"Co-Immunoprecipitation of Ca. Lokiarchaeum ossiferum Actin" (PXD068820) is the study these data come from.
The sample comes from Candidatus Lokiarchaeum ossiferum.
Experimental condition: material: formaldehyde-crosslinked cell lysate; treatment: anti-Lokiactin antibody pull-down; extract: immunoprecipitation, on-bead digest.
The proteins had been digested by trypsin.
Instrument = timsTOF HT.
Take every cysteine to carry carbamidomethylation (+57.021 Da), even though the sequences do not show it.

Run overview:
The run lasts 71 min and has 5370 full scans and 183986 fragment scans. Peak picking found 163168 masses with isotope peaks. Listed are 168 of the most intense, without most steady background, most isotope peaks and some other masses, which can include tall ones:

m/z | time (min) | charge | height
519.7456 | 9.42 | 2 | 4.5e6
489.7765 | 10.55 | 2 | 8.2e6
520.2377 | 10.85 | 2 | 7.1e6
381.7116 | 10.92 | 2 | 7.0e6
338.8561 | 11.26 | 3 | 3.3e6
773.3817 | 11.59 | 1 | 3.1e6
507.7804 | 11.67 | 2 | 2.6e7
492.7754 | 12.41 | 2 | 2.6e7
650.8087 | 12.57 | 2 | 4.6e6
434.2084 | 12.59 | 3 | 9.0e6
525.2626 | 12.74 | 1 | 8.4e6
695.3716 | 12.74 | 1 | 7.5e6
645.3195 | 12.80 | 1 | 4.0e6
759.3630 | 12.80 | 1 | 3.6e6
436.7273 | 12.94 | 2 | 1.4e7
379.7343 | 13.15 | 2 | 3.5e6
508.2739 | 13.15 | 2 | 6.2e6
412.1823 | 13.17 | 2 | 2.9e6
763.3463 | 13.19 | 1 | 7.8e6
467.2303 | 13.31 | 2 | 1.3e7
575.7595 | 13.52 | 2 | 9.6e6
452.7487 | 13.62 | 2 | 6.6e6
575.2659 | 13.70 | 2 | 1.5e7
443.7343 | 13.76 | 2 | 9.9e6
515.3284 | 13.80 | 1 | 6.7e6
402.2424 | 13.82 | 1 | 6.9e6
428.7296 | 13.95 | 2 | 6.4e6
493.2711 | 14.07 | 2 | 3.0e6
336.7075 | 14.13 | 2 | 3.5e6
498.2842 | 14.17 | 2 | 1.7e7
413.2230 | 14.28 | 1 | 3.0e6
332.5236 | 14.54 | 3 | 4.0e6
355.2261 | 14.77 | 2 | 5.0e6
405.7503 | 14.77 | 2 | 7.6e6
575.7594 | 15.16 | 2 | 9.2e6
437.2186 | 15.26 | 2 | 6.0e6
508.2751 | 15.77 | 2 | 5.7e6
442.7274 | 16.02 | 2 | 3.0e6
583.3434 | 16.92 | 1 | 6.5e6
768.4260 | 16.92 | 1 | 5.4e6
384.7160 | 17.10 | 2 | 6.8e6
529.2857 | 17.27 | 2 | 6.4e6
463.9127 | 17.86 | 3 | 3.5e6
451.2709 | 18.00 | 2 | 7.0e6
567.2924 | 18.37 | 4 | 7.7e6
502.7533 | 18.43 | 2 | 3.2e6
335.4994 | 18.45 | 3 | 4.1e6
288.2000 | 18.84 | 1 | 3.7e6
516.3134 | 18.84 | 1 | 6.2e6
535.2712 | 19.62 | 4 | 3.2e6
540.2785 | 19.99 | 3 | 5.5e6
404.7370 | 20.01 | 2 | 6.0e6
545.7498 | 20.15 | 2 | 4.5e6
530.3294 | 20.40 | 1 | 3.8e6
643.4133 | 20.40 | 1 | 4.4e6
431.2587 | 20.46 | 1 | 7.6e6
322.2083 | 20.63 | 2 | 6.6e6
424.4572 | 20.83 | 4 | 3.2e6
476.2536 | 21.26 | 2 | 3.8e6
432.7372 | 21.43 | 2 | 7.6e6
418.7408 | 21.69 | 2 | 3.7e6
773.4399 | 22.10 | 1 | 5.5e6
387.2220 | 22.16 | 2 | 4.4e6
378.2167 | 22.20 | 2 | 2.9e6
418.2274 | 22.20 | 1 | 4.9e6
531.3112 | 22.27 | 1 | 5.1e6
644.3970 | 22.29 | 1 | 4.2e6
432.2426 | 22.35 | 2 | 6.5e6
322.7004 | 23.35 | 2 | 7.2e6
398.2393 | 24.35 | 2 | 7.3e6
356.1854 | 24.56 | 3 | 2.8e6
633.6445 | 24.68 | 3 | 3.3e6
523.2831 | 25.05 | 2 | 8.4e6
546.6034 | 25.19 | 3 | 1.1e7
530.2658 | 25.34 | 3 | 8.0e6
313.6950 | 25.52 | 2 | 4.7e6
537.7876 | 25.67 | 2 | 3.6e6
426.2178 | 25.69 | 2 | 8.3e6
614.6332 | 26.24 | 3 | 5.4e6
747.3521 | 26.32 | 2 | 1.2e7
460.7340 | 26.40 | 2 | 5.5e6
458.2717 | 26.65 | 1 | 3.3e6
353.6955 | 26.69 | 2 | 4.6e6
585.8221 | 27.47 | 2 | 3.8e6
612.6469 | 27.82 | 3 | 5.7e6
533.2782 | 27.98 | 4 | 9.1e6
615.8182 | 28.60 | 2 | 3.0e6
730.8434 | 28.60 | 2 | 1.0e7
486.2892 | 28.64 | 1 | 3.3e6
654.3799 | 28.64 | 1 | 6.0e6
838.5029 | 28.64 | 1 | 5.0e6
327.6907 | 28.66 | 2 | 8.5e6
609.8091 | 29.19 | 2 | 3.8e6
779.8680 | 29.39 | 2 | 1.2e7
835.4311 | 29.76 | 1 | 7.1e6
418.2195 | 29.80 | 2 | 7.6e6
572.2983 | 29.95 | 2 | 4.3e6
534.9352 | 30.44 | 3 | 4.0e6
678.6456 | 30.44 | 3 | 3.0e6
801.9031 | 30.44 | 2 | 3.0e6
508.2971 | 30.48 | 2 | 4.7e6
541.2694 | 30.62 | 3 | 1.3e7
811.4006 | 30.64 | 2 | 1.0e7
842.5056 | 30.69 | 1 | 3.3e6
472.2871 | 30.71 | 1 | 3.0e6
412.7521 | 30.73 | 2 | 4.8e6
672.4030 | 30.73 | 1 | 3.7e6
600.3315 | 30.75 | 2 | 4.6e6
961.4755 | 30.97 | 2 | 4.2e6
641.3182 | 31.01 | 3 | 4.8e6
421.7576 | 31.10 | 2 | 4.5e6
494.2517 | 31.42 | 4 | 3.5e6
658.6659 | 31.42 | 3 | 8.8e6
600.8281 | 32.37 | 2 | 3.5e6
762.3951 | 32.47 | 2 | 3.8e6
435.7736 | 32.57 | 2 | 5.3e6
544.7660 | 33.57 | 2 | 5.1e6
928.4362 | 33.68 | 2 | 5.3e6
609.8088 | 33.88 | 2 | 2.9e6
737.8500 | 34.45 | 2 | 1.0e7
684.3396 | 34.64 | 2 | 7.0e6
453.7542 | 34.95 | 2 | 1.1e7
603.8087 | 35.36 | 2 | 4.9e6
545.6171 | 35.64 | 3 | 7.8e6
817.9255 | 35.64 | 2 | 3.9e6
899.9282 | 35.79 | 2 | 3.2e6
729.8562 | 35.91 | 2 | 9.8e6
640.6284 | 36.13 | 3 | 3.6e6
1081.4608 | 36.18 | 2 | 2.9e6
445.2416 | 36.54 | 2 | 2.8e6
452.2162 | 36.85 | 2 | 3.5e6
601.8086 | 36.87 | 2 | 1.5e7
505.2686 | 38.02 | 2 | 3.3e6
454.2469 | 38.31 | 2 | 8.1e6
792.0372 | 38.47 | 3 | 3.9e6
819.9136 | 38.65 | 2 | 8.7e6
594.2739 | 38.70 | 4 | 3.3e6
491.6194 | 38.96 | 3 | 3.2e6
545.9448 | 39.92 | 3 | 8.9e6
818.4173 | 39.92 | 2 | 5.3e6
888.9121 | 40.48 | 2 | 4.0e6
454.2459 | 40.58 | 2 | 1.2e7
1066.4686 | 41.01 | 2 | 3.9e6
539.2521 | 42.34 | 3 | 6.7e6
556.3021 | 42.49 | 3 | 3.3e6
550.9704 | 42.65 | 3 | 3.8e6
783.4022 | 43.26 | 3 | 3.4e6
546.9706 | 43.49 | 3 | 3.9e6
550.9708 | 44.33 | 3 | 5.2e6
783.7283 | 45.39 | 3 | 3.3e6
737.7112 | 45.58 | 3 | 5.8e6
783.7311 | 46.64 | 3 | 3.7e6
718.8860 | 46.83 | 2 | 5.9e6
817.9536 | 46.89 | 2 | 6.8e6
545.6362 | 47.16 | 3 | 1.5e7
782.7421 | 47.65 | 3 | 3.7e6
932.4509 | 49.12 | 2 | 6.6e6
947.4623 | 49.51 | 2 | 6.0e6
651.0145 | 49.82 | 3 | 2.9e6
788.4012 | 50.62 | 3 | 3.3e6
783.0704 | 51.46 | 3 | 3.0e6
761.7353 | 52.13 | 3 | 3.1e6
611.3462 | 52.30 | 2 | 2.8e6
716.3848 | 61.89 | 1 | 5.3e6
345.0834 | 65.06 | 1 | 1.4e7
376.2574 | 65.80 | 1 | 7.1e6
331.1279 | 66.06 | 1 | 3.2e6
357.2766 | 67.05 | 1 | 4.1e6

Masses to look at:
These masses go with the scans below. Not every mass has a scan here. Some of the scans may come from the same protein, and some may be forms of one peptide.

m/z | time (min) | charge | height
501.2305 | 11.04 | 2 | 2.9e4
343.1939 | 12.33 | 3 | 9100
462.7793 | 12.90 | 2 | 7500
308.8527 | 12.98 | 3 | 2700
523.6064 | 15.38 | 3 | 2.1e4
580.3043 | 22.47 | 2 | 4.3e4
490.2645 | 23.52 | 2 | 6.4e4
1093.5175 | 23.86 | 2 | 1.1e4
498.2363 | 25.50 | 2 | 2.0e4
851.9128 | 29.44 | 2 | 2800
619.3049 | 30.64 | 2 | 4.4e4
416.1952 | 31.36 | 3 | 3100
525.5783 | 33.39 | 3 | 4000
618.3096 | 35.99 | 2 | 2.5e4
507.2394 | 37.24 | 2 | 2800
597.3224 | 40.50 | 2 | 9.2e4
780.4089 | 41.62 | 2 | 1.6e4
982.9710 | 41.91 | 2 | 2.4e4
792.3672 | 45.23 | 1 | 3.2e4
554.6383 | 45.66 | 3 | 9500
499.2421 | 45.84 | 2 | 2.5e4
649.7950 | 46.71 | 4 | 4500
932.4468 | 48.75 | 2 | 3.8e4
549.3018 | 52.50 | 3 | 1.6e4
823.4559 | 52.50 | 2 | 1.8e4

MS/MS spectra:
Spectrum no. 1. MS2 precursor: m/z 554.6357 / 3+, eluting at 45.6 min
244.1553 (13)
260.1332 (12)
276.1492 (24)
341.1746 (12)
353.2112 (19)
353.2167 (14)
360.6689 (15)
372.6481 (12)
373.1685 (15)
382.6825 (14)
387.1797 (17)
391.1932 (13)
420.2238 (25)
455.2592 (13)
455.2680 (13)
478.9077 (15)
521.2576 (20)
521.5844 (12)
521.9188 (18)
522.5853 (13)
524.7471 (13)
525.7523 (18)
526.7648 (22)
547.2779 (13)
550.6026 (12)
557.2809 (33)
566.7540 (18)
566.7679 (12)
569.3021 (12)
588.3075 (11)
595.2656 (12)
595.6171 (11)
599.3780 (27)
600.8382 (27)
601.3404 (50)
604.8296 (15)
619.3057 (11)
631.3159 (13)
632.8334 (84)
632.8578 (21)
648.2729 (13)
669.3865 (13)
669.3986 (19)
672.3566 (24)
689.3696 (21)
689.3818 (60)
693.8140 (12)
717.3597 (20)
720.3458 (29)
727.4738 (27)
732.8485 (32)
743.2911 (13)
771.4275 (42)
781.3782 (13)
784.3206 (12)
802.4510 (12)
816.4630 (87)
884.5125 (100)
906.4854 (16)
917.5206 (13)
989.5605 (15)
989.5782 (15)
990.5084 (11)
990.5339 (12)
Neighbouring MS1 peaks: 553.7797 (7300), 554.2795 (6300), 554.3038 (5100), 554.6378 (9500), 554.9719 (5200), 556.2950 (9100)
Annotation: y11 2+ (632.8334); y12 2+ (689.3818); y11-CH4SO 2+ (600.8382); y5 (599.3780); y6 (727.4738); y8 (989.5605); b5 (455.2592)
Sequence: GNIIGAM(ox)DFKPLIEK (prob. 90%)
Source protein: Uncharacterized protein (NEF87_002070, A0ABY6HQW4)

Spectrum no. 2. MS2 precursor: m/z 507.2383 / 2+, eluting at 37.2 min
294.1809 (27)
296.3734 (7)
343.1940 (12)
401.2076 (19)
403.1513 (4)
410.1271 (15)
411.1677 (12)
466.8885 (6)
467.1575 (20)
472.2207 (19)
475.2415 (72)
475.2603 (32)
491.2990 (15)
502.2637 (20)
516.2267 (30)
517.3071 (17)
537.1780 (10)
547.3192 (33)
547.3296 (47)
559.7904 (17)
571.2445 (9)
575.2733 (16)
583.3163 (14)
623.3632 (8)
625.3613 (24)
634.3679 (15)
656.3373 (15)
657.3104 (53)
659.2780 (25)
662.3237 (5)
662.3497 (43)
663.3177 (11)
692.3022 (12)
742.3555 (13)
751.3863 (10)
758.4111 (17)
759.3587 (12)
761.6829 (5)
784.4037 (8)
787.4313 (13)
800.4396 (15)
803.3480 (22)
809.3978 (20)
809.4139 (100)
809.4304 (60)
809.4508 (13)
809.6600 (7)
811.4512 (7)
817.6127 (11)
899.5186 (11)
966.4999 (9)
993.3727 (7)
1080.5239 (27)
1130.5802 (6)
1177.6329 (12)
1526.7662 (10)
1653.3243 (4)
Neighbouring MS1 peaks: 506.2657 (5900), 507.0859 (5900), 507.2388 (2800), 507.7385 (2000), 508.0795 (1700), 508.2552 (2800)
Annotation: y7 (809.4139); p-CH4SO 2+ (475.2415); y6 (662.3497); y5 (547.3192); y2 (294.1809); b4 (467.1575)
Sequence: GM(ox)FDGPVFK (prob. 95%)
Source protein: Uncharacterized protein (NEF87_002070, A0ABY6HQW4)

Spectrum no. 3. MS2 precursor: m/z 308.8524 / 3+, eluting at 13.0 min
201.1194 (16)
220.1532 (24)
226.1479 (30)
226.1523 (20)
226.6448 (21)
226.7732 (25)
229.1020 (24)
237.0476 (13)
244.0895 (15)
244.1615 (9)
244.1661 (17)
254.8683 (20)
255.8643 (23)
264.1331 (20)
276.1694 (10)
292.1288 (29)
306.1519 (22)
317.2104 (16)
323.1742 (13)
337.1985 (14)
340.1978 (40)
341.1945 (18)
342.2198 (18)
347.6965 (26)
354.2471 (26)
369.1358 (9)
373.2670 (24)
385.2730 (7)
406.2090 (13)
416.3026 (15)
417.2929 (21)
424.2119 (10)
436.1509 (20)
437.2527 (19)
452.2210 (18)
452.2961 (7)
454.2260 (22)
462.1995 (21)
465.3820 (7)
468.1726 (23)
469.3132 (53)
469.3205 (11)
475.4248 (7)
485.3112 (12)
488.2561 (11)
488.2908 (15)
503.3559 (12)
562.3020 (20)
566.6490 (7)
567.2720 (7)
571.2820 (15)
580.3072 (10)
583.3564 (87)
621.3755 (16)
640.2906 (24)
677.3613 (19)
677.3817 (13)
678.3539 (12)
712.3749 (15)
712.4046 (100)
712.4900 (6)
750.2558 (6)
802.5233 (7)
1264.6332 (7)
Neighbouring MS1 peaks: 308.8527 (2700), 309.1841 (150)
Annotation: y6 (712.4046); y5 (583.3564); y4 (469.3132); internal-NPK (340.1978); y6-H2O 2+ (347.6965); y3-H2O (354.2471); y4-NH3 2+ (226.6448); internal-NPKP (437.2527); y2 (244.1661)
Sequence: IVENPKPK (prob. 95%)
Source protein: Uncharacterized protein (NEF87_002070, A0ABY6HQW4)

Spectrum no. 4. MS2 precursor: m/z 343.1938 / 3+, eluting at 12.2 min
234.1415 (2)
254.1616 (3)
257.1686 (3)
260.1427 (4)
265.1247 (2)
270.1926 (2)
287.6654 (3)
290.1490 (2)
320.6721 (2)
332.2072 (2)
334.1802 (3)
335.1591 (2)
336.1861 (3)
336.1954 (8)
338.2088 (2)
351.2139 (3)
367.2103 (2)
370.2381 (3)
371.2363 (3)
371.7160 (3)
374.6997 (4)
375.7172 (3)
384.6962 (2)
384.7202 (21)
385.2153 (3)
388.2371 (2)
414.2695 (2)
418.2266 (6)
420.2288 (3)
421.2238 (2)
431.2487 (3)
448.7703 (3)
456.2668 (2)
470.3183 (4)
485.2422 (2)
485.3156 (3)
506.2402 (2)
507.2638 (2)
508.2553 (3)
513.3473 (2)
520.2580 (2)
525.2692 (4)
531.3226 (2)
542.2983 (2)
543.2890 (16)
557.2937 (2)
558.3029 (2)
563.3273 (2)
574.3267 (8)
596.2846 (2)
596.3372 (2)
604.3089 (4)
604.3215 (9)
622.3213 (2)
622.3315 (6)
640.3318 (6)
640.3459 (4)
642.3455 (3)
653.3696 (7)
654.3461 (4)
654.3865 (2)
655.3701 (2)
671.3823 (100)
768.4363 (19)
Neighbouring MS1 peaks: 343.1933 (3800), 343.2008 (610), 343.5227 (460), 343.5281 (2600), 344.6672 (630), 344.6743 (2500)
Annotation: y6 (671.3823); y7 2+ (384.7202); y7 (768.4363); y5 (574.3267); y6 2+ (336.1954); y6-H2O (653.3696); y4 (418.2266); internal-PPRPSS (622.3315); y6-NH3 (654.3461); b2 (260.1427); y5 2+ (287.6654); y8 2+ (448.7703); y7-H2O 2+ (375.7172); internal-PPR (351.2139); internal-PR (254.1616); y2 (234.1415); y5-NH3 (557.2937)
Sequence: MKPPRPSSK (prob. 99%)
Source protein: Uncharacterized protein (NEF87_002070, A0ABY6HQW4)

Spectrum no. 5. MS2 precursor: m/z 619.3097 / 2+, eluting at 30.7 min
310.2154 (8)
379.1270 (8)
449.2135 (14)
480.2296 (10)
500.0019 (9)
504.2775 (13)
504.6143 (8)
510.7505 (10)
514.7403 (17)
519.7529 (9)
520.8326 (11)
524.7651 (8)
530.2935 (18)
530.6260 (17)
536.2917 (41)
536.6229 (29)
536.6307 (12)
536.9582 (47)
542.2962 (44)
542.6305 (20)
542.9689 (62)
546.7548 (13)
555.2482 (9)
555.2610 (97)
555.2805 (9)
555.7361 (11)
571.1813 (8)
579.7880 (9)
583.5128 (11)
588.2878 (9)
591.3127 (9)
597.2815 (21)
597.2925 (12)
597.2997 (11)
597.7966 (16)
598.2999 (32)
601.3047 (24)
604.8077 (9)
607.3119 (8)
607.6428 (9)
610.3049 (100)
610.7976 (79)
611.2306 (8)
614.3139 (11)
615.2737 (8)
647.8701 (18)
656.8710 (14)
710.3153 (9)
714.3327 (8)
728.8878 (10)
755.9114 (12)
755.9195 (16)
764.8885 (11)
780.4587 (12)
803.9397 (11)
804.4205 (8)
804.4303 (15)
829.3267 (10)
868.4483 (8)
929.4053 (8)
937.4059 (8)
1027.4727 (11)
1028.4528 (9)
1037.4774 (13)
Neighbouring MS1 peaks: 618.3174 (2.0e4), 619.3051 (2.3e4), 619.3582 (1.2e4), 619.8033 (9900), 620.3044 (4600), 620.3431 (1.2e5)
Annotation: p-H2O 2+ (610.3049); p-NH3 2+ (610.7976); y5 (449.2135); y10 (1037.4774); y7 (710.3153)
Sequence: VTNNVNFGGMGK (prob. 30%); other (prob. 70%)
Source protein: Polymer-forming cytoskeletal protein (NEF87_003328, A0ABY6HUM3), if the peptide is right

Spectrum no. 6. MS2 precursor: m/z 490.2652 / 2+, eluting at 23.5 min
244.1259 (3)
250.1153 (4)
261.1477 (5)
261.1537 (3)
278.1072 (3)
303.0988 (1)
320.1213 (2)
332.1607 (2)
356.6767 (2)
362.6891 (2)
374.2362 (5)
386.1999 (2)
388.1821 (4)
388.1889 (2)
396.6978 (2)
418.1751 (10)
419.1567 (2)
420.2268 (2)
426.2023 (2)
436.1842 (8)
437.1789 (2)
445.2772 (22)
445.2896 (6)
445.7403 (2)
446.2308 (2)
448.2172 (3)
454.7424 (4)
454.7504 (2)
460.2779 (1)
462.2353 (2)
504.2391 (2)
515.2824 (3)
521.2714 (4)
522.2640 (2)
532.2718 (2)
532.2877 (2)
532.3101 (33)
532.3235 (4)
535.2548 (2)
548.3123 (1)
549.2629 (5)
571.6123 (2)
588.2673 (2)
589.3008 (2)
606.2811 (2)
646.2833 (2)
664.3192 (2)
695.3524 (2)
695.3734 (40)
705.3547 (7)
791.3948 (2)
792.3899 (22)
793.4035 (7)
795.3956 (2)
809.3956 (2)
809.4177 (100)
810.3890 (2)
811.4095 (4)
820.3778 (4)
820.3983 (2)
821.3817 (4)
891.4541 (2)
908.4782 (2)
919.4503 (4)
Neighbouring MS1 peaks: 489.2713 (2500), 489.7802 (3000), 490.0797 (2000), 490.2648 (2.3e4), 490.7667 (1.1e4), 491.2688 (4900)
Annotation: y7 (809.4177); y6 (695.3734); y5 (532.3101); y7-NH3 (792.3899); y4 (445.2772); internal-NYSA (436.1842); y3 (374.2362); y8 2+ (454.7424); b4 (448.2172); y2-NH3 (244.1259); y5-NH3 (515.2824); y2 (261.1537); y7-H2O (791.3948); y8 (908.4782); b5 (535.2548); y8-NH3 (891.4541); internal-SAIN (386.1999); b6-H2O (588.2673); y7-NH3 2+ (396.6978); b6 (606.2811); y8-H2O 2+ (445.7403); y8-NH3 2+ (446.2308)
Sequence: AVNYSAINK (prob. 99%)
Source protein: Uncharacterized protein (NEF87_002070, A0ABY6HQW4)

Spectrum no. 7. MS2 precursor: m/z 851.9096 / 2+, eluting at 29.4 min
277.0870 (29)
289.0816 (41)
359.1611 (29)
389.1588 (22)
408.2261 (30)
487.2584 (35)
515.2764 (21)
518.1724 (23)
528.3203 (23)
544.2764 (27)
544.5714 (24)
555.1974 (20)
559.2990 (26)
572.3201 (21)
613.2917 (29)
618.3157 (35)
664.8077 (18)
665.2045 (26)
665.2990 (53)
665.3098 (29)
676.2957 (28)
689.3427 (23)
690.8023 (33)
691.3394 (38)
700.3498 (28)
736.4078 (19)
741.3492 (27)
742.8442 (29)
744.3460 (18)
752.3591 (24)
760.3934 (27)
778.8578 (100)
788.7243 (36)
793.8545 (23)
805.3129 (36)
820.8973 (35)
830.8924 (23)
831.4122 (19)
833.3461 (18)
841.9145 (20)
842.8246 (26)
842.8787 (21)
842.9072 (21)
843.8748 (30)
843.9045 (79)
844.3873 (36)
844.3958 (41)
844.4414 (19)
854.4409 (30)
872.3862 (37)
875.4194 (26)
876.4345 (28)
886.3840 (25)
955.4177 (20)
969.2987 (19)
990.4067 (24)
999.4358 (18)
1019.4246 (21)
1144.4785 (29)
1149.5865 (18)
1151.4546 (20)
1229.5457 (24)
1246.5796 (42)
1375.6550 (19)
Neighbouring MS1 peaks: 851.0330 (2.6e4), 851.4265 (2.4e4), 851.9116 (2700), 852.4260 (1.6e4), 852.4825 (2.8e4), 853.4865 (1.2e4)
Annotation: b13 2+ (778.8578); y10 (1246.5796); b6 (691.3394); y5 (618.3157); b11 2+ isotope (665.3098); b5 (544.2764); y7 (875.4194); y12 2+ (752.3591); y10-NH3 (1229.5457); y6 (689.3427); p-H2O 2+ (842.9072); b11 2+ (664.8077)
Sequence: KAEQSFHWANEVEK (prob. 99%)
Source protein: Rubrerythrin (NEF87_000310, A0ABY6HKI0)

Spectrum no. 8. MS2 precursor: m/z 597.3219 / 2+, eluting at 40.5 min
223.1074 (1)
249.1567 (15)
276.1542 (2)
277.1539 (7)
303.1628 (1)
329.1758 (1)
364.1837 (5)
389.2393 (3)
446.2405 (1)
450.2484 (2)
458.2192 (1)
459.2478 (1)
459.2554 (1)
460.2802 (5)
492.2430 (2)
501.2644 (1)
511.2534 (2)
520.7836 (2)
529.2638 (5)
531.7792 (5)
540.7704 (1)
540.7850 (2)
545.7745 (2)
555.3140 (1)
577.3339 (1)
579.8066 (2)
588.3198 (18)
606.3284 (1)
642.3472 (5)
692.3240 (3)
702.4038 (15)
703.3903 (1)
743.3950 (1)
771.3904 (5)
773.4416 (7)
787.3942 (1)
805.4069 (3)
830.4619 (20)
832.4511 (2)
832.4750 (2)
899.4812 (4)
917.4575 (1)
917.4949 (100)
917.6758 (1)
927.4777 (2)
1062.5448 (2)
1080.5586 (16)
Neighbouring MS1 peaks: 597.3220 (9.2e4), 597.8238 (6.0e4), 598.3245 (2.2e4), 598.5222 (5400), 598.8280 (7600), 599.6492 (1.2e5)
Annotation: y9 (917.4949); y8 (830.4619); p-H2O 2+ (588.3198); y10 (1080.5586); y6 (702.4038); a2 (249.1567); b2 (277.1539); y7 (773.4416); y4 (460.2802); b3 (364.1837); y10-H2O 2+ (531.7792); y9-H2O (899.4812); y3 (389.2393); b8 (805.4069); b5 (492.2430); y10 2+ (540.7850); y9-H2O 2+ (450.2484); y2 (276.1542); y10-H2O (1062.5448); b8-H2O (787.3942); y9 2+ (459.2478)
Sequence: LYSGALEAIEK (prob. 99%)
Source protein: Rubrerythrin (NEF87_000310, A0ABY6HKI0)

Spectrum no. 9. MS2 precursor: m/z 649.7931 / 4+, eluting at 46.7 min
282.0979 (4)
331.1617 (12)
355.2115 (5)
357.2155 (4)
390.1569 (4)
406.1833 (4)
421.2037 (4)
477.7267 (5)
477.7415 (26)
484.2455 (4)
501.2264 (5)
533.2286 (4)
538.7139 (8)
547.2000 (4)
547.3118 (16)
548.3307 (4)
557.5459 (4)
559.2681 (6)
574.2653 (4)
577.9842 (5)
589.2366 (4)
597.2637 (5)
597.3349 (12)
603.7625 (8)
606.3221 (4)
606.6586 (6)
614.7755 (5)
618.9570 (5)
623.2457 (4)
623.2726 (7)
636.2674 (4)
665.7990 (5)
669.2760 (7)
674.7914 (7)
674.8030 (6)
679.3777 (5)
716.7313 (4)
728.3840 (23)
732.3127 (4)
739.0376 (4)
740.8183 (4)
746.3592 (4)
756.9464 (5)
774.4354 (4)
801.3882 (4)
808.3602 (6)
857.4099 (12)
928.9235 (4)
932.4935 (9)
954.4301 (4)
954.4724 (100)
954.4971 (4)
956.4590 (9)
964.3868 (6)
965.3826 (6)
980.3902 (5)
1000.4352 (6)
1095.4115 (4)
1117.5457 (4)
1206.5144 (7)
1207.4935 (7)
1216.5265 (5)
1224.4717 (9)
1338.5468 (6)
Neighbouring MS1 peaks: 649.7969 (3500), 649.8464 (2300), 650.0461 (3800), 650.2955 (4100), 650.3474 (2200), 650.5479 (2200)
Annotation: y8 (954.4724); y8 2+ (477.7415); y6 (728.3840); y7 (857.4099); y5 (597.3349); b12 2+ (674.7914); y9 2+ (559.2681); b9 (1000.4352); y3 (355.2115); b12-H2O 2+ (665.7990); b11-H2O (1216.5265); b10 2+ (574.2653); y9 (1117.5457); y4 (484.2455)
Sequence: AAIEGEHYEFSNMYPEMLEHAK (prob. 90%)
Source protein: Rubrerythrin (NEF87_000310, A0ABY6HKI0)

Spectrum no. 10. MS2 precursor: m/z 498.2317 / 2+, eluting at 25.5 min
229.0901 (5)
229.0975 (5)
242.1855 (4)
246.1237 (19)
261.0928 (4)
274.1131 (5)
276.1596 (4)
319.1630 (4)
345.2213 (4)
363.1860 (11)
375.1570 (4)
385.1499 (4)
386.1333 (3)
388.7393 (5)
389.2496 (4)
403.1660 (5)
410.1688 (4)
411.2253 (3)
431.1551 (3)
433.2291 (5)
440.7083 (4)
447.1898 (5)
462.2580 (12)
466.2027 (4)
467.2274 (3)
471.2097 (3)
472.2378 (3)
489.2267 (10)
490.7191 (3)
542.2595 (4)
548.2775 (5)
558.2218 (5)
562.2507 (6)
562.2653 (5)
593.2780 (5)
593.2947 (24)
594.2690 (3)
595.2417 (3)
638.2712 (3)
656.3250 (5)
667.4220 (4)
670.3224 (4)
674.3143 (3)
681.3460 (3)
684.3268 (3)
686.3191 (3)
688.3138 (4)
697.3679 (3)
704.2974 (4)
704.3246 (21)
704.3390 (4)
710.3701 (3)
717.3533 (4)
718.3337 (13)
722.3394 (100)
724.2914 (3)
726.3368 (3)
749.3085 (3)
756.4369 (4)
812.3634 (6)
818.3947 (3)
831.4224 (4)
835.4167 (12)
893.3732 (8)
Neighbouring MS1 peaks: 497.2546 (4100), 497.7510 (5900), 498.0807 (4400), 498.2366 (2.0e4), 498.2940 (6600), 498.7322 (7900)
Annotation: y6 (722.3394); y5 (593.2947); y6-H2O (704.3246); a2 (246.1237); y4 (462.2580); y7 (835.4167); y3 (363.1860); p-H2O 2+ (489.2267); internal-EMVS (447.1898); b3 (403.1660); b3-H2O (385.1499); y2 (276.1596); internal-EM (261.0928); y7-NH3 (818.3947)
Sequence: CIEMVSEK (prob. 99%)
Source protein: 4Fe-4S ferredoxin-type domain-containing protein (NEF87_002290, A0ABY6HR70)

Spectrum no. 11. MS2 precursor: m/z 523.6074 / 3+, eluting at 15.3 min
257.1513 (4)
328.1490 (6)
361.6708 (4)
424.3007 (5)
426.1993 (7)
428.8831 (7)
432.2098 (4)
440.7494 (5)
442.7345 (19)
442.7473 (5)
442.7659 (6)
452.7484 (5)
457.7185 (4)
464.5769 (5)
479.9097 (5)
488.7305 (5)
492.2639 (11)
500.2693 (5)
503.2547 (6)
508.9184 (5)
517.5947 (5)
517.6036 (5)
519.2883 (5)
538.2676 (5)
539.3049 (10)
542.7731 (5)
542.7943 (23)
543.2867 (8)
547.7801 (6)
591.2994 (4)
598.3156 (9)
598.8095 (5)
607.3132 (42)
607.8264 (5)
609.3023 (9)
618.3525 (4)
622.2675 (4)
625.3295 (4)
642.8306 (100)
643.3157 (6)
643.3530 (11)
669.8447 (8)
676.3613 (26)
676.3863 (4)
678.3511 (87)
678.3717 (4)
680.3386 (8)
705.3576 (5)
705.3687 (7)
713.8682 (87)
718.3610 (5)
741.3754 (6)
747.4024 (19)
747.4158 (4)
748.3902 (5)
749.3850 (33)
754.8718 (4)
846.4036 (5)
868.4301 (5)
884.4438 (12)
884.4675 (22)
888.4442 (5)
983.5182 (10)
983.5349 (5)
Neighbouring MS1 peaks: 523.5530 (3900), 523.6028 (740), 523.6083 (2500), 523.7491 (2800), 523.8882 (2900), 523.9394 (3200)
Annotation: y11 2+ (642.8306); y12 2+ (678.3511); y13 2+ (713.8682); y10 2+ (607.3132); y14 2+ (749.3850); y5 (676.3613); y9 2+ (542.7943); y7 (884.4675); y7 2+ (442.7345); y6 (747.4024); y8 2+ (492.2639); y4 (539.3049); y10-H2O 2+ (598.3156); y12-NH3 2+ (669.8447); y13-NH3 2+ (705.3576); y8 (983.5349); p-H2O 3+ (517.6036)
Sequence: AAAAAETVHAHNHLR (prob. 99%)
Source protein: Rubrerythrin (NEF87_000310, A0ABY6HKI0)

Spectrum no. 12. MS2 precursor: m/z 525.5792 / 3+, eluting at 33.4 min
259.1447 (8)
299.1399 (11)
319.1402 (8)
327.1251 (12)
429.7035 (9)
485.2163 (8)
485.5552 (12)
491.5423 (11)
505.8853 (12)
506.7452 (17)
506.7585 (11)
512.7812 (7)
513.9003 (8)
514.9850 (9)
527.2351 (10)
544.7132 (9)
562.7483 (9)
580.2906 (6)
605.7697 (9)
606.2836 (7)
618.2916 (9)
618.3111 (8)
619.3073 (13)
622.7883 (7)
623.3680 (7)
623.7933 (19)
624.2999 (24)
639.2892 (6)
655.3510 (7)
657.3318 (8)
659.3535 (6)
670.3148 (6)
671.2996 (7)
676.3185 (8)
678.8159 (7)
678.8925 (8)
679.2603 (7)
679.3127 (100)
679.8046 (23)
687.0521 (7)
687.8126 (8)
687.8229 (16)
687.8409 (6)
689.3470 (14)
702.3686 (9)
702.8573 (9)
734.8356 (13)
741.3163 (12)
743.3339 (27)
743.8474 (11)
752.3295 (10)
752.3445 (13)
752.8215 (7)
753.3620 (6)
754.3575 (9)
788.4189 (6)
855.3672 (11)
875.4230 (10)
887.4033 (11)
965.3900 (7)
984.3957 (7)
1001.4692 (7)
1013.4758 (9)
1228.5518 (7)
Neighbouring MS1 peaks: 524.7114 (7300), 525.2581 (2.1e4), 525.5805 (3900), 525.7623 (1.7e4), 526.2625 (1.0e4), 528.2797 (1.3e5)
Relative to scan 7, the neutral mass is about 128.09 Da lighter. The peaks in common include that scan's y5, y6, y7 and y12 2+.
Annotation: y11-NH3 2+ (679.3127); y12-H2O 2+ (743.3339); y10 2+ isotope (624.2999); y10 2+ (623.7933); y8 2+ (506.7452); y11 2+ (687.8229); y6 (689.3470); y12 2+ (752.3445); y7 (875.4230); b9-H2O 2+ (527.2351); y7-NH3 2+ (429.7035); y5 (618.3111); y11-H2O 2+ (678.8159)
Sequence: AEQSFHWANEVEK (prob. 99%)
Source protein: Rubrerythrin (NEF87_000310, A0ABY6HKI0)

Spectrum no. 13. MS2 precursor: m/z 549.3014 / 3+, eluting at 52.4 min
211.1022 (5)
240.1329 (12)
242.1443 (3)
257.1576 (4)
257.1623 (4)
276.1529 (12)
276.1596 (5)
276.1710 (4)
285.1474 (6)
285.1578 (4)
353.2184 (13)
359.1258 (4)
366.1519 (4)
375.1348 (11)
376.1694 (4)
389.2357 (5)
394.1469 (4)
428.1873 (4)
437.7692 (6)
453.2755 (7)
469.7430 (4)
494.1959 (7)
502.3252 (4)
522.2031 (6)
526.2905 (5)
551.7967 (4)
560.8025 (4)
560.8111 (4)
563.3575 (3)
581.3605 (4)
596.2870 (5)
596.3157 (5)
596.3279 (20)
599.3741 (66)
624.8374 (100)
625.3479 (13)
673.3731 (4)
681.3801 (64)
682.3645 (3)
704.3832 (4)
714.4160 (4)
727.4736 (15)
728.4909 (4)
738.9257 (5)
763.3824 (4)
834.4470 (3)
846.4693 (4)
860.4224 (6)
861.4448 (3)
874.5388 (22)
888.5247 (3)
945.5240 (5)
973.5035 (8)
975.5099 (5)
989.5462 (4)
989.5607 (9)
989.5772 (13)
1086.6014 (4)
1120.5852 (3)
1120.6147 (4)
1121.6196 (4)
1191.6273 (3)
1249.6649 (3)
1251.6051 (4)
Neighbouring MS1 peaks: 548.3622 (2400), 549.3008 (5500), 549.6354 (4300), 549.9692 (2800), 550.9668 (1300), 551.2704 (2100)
Compared with scan 1, the neutral mass is about 16.00 Da lighter. Shared peaks include scan 1's y5, y6 and y8. Shifted by that mass, divided by the ion's charge: scan 1's y11 2+ to 624.8374, y12 2+ to 681.3801.
Annotation: y11 2+ (624.8374); y5 (599.3741); y12 2+ (681.3801); y7 (874.5388); y10 2+ (596.3279); y6 (727.4736); y2 (276.1529); internal-GAMD (375.1348); y8 (989.5607); y7 2+ (437.7692); b6 (526.2905); y3 (389.2357); b3 (285.1578); a3 (257.1623); internal-FK (276.1710); y4 (502.3252); y9 isotope (1121.6196); y9 2+ (560.8111); y5-H2O (581.3605); y9-H2O 2+ (551.7967); y9 (1120.6147); y10 (1191.6273)
Sequence: GNIIGAMDFKPLIEK (prob. 99%)
Source protein: Uncharacterized protein (NEF87_002070, A0ABY6HQW4)

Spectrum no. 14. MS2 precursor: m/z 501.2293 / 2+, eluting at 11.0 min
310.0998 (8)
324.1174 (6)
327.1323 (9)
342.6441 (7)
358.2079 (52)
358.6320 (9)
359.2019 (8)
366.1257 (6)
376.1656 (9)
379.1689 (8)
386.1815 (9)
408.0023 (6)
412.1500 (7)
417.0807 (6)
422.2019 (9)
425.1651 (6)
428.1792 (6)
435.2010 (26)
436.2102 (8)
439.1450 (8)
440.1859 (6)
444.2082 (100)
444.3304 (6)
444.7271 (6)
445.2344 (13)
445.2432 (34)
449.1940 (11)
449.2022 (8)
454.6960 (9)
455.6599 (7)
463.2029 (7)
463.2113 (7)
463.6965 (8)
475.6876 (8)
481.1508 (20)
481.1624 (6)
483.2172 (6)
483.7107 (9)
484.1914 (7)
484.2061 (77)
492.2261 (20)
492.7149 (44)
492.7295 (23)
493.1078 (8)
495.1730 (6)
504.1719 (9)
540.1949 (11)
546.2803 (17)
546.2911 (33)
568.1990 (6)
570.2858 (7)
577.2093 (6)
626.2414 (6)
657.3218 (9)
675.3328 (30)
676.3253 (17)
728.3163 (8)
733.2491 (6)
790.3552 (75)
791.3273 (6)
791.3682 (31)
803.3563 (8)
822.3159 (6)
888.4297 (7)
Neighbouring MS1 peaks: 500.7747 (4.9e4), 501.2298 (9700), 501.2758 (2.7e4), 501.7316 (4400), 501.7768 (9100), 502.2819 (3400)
Annotation: y9 2+ (444.2082); y8 (790.3552); y4 (358.2079); p-NH3 2+ (492.7149); y5 (445.2432); y6 (546.2911); y7 (675.3328); y9-H2O 2+ (435.2010); p-H2O 2+ isotope (492.7295); p-H2O 2+ (492.2261); b5-NH3 (540.1949); b3 (327.1323); y7-H2O (657.3218); b4-NH3 (439.1450); b3-NH3 (310.0998); b6-H2O (626.2414)
Sequence: NPDETSPGGK (prob. 99%)
Source protein: Uncharacterized protein (NEF87_002070, A0ABY6HQW4)

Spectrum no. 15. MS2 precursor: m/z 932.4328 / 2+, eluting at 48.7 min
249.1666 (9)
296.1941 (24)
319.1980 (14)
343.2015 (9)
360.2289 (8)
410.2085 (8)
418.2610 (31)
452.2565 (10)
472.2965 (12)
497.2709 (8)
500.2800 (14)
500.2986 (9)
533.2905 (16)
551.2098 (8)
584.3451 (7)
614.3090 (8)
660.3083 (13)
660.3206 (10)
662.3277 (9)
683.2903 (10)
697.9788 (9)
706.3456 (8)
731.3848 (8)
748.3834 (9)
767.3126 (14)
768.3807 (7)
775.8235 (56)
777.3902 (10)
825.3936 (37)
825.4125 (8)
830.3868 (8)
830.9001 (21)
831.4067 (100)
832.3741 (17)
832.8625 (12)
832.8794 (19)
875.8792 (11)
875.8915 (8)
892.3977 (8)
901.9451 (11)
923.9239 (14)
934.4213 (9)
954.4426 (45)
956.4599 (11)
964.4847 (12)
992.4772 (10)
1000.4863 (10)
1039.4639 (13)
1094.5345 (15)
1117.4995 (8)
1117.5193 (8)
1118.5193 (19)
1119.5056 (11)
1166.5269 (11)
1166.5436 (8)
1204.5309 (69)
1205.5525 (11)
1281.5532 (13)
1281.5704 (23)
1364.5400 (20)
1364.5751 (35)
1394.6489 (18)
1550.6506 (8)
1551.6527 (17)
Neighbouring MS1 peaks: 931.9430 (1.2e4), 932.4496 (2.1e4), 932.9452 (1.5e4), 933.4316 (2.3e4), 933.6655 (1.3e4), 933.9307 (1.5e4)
Annotation: y10 (1204.5309); y12 2+ (775.8235); y8 (954.4426); y7 (825.3936); y11 (1364.5751); y4 (418.2610); b3-H2O (296.1941); y13 2+ isotope (832.8794); y13 2+ (832.3741); y5 (533.2905); y12-NH3 2+ (767.3126); p-NH3 2+ (923.9239); y3 (319.1980); b4 (500.2800); b8 (1039.4639); y14 2+ (875.8792); b5 (660.3206); y6 (662.3277); y9 (1117.4995); y12 (1550.6506); b7-H2O (892.3977)
Sequence: ISIWCSYEYEDVATK (prob. 99%)
Source protein: Uncharacterized protein (NEF87_002070, A0ABY6HQW4)

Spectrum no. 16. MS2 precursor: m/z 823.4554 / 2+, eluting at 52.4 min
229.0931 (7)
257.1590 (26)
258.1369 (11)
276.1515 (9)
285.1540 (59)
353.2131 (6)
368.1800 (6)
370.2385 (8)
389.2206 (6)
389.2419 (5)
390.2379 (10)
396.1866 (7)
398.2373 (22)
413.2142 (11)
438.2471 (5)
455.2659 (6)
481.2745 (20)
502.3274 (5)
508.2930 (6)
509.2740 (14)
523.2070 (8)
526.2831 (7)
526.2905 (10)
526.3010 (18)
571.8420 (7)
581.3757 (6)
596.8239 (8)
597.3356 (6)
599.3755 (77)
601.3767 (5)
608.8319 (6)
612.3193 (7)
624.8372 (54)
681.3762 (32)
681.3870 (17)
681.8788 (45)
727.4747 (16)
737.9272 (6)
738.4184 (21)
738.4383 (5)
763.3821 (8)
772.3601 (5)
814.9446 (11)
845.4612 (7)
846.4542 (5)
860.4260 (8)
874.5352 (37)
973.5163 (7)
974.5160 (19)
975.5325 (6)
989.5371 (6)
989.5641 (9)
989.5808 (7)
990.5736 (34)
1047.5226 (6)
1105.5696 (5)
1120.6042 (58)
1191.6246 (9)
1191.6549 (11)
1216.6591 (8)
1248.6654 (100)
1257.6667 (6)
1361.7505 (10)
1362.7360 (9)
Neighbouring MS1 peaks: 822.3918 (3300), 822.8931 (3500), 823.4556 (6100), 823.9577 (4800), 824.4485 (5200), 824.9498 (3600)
Same neutral mass as scan 13, in a different charge state and at about the same time. Shared peaks include scan 13's y4, y5, y6, y7, y8, y9, y11 2+ and y12 2+.
Annotation: y11 (1248.6654); y5 (599.3755); b3 (285.1540); y9 (1120.6042); y11 2+ (624.8372); y12 2+ isotope (681.8788); y7 (874.5352); y12 2+ (681.3762); a3 (257.1590); b4 (398.2373); b6 (526.3010); y6 (727.4747); b6-NH3 (509.2740); y10 (1191.6549); p-NH3 2+ (814.9446); y12 (1361.7505); y8 (989.5641); y2 (276.1515); b5 (455.2659); b6-H2O (508.2930); y5-H2O (581.3757); b12 (1257.6667); y13 2+ (737.9272); b10 (1047.5226); y4 (502.3274); y3 (389.2419); b8 (772.3601)
Sequence: GNIIGAMDFKPLIEK (prob. 99%)
Source protein: Uncharacterized protein (NEF87_002070, A0ABY6HQW4)

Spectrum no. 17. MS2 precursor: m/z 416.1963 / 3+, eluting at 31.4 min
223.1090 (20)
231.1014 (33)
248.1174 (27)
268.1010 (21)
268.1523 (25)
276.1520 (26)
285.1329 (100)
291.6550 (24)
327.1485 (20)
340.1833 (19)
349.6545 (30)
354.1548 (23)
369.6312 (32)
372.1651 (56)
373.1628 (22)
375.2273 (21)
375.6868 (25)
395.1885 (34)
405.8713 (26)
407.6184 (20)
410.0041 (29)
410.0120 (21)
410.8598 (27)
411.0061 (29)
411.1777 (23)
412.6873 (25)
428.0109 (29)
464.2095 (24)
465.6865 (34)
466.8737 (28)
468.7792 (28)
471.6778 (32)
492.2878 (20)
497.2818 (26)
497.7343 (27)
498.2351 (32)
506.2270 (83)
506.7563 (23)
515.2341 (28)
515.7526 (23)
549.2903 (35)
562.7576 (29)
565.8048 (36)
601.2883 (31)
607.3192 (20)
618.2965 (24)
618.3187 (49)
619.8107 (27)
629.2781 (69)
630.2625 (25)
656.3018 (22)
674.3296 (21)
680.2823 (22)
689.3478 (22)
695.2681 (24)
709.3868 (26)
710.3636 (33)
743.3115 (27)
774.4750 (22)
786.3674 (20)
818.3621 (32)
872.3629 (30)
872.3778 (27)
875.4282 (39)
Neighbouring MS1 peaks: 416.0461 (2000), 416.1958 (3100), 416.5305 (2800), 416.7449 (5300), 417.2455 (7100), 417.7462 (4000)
Relative to scan 12, the neutral mass is about 328.15 Da lighter. Shared peaks include scan 12's y5, y6 and y7.
Annotation: b5 (629.2781); b3 (372.1651); y5 (618.3187); y7 (875.4282); y8-NH3 2+ (498.2351); y5-NH3 (601.2883); b7 (872.3629); b6 (743.3115); y8-H2O 2+ (497.7343); y2 (276.1520); b3-H2O (354.1548); y6 (689.3478); y3 (375.2273)
Sequence: SFHWANEVEK (prob. 95%)
Source protein: Rubrerythrin (NEF87_000310, A0ABY6HKI0)

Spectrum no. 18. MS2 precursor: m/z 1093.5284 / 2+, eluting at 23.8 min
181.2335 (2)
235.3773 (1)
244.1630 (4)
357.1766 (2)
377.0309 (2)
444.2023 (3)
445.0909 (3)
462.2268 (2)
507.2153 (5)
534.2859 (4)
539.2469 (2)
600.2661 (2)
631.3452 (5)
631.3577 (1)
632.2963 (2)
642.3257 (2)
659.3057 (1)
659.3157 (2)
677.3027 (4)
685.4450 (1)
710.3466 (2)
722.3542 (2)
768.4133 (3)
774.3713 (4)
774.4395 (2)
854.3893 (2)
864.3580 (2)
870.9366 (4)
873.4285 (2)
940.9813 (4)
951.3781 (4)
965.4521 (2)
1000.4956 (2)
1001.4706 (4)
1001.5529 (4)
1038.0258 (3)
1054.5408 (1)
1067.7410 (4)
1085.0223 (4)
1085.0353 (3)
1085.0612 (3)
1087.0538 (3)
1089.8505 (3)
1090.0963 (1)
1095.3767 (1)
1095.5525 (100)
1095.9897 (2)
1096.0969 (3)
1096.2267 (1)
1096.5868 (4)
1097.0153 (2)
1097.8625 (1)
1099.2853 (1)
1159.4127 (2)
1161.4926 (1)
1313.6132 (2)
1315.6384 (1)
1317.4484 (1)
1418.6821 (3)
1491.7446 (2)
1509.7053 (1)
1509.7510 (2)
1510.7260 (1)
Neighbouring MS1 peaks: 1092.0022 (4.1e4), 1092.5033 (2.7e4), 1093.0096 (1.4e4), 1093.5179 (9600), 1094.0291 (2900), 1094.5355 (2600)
Annotation: y6 (631.3452); b8 (774.3713); y5 (534.2859); p-NH3 2+ (1085.0223); b7 (677.3027); b14 (1418.6821); y7 (768.4133); b5-H2O (444.2023); b4-H2O (357.1766); b5 (462.2268); b9 (873.4285); y19 2+ (1000.4956); y12 (1313.6132); y14-H2O (1491.7446); y14 (1509.7510); b7-H2O (659.3057)
Sequence: SVTSSSQPVTCNVAHPATNTK (prob. 90%)

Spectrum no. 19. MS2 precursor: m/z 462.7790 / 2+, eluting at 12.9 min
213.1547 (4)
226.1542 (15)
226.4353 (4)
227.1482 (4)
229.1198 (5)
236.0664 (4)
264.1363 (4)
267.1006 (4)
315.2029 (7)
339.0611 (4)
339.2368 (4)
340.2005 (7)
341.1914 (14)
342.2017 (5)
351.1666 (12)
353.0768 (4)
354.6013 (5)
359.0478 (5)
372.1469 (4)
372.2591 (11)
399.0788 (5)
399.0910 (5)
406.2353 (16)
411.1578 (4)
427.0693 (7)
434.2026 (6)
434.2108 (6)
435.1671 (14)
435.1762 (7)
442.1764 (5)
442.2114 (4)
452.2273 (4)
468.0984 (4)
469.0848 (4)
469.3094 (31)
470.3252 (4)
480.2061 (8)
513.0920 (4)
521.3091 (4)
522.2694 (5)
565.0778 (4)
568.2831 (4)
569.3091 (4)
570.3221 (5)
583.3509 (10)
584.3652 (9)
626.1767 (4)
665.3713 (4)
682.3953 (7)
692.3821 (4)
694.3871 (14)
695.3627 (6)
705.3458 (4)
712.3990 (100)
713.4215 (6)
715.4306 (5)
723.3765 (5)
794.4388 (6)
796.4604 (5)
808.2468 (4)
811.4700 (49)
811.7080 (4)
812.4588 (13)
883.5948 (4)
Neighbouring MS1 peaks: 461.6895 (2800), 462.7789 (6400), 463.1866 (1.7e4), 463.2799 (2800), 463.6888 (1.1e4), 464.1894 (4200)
The same neutral mass as scan 3, at another charge and at about the same time. Shared peaks include that scan's y4, y5 and y6.
Annotation: y6 (712.3990); y7 (811.4700); y4 (469.3094); y7 2+ (406.2353); y2-H2O (226.1542); y6-H2O (694.3871); y3 (372.2591); y5 (583.3509); y6-NH3 (695.3627); y7-NH3 (794.4388); internal-VE (229.1198); b3 (342.2017)
Sequence: IVENPKPK (prob. 99%)
Source protein: Uncharacterized protein (NEF87_002070, A0ABY6HQW4)

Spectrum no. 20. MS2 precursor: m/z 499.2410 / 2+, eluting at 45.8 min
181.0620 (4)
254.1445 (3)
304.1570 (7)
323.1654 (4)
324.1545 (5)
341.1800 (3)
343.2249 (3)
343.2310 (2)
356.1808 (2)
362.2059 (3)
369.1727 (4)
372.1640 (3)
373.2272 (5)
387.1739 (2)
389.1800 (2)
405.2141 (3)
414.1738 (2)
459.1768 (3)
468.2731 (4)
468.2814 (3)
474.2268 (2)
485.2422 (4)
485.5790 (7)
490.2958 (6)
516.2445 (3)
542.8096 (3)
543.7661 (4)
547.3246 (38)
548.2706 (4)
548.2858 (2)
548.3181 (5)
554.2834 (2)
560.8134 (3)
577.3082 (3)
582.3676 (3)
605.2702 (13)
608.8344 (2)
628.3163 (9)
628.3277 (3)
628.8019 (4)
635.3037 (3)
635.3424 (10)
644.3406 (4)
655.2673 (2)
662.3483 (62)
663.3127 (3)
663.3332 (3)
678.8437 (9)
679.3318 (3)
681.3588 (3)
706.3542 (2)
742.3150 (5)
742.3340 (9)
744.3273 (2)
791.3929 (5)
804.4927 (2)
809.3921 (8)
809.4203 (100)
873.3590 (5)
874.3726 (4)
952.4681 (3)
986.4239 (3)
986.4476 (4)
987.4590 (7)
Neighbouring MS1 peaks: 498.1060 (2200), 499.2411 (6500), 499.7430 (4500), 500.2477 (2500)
Against scan 2, the neutral mass is about 15.99 Da lighter. Shared peaks include scan 2's y5, y6 and y7.
Annotation: y7 (809.4203); y6 (662.3483); y5 (547.3246); y6-H2O (644.3406); y6-NH3 2+ (323.1654); y7 2+ (405.2141)
Sequence: GMFDGPVFK (prob. 95%)
Source protein: Uncharacterized protein (NEF87_002070, A0ABY6HQW4)

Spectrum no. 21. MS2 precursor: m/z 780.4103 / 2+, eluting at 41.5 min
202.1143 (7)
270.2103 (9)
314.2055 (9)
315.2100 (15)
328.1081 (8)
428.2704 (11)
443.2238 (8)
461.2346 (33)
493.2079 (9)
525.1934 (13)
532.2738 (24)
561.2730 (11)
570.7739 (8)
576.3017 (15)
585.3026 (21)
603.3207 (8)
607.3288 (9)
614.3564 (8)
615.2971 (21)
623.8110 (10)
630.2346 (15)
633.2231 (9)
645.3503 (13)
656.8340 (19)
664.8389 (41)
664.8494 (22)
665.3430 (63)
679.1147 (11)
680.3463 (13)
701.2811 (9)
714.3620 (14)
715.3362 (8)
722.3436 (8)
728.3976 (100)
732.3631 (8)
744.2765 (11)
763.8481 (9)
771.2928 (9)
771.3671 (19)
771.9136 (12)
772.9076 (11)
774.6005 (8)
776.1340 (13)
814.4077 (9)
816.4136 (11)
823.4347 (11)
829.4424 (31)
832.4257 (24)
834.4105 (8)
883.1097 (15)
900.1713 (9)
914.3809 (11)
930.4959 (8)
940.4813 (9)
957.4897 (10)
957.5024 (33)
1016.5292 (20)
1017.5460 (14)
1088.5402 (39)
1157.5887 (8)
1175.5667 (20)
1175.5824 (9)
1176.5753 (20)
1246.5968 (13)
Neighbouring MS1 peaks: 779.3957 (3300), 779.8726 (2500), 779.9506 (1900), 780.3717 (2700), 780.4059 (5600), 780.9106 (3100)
Annotation: y8 (728.3976); y11 (1088.5402); y10 (957.5024); y5 (461.2346); y9 (829.4424); b8 (832.4257); y13-NH3 2+ (615.2971); b6-H2O (585.3026); y12 isotope (1176.5753); y12 (1175.5667); b7-NH3 (714.3620); y14 2+ (680.3463); y13 (1246.5968); y13 2+ (623.8110); b8-H2O (814.4077); y10-NH3 (940.4813); b3 (314.2055); b6 (603.3207); y5-H2O (443.2238)
Sequence: SILASMQTPAVGEAGK (prob. 98%)
Source protein: 4Fe-4S ferredoxin-type domain-containing protein (NEF87_002290, A0ABY6HR70)

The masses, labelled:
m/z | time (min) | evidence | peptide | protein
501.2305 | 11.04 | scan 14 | NPDETSPGGK | Uncharacterized protein (A0ABY6HQW4)
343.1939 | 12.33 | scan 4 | MKPPRPSSK | Uncharacterized protein (A0ABY6HQW4)
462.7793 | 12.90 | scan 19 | IVENPKPK | Uncharacterized protein (A0ABY6HQW4)
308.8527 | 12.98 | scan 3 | IVENPKPK | Uncharacterized protein (A0ABY6HQW4)
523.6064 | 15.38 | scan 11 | AAAAAETVHAHNHLR | Rubrerythrin (A0ABY6HKI0)
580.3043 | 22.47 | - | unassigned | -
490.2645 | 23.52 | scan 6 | AVNYSAINK | Uncharacterized protein (A0ABY6HQW4)
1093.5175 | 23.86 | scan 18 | SVTSSSQPVTCNVAHPATNTK | -
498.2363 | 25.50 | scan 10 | CIEMVSEK | 4Fe-4S ferredoxin-type domain-containing protein (A0ABY6HR70)
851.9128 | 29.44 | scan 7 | KAEQSFHWANEVEK | Rubrerythrin (A0ABY6HKI0)
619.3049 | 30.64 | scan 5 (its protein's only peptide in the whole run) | VTNNVNFGGMGK (only a guess) | Polymer-forming cytoskeletal protein (A0ABY6HUM3), if the peptide is right (rests on one peptide)
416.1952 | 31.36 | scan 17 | SFHWANEVEK | Rubrerythrin (A0ABY6HKI0)
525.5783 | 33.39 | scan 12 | AEQSFHWANEVEK | Rubrerythrin (A0ABY6HKI0)
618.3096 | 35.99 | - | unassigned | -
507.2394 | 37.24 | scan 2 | GM(ox)FDGPVFK | Uncharacterized protein (A0ABY6HQW4)
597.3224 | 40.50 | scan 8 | LYSGALEAIEK | Rubrerythrin (A0ABY6HKI0)
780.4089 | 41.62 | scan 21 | SILASMQTPAVGEAGK | 4Fe-4S ferredoxin-type domain-containing protein (A0ABY6HR70)
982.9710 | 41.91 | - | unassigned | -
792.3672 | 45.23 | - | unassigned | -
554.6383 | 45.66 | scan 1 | GNIIGAM(ox)DFKPLIEK | Uncharacterized protein (A0ABY6HQW4)
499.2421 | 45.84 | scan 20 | GMFDGPVFK | Uncharacterized protein (A0ABY6HQW4)
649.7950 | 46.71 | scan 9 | AAIEGEHYEFSNMYPEMLEHAK | Rubrerythrin (A0ABY6HKI0)
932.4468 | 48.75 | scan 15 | ISIWCSYEYEDVATK | Uncharacterized protein (A0ABY6HQW4)
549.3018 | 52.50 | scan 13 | GNIIGAMDFKPLIEK | Uncharacterized protein (A0ABY6HQW4)
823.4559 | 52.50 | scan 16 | GNIIGAMDFKPLIEK | Uncharacterized protein (A0ABY6HQW4)

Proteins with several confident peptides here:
- Scans 1, 2, 3, 4, 6, 13, 14, 15, 16, 19 and 20: 7 peptides of Uncharacterized protein (NEF87_002070, A0ABY6HQW4). These scans cover residues 8-15, 34-42, 50-64, 79-93, 109-117 and 157-175 of its 266 residues.
- Scans 7, 8, 9, 11, 12 and 17: 6 peptides of Rubrerythrin (NEF87_000310, A0ABY6HKI0). These scans cover residues 43-57, 71-92, 98-111 and 116-126 of its 167 residues.
- Scans 10 and 21: 2 peptides of 4Fe-4S ferredoxin-type domain-containing protein (NEF87_002290, A0ABY6HR70). These scans cover residues 17-32 and 97-104 of its 111 residues.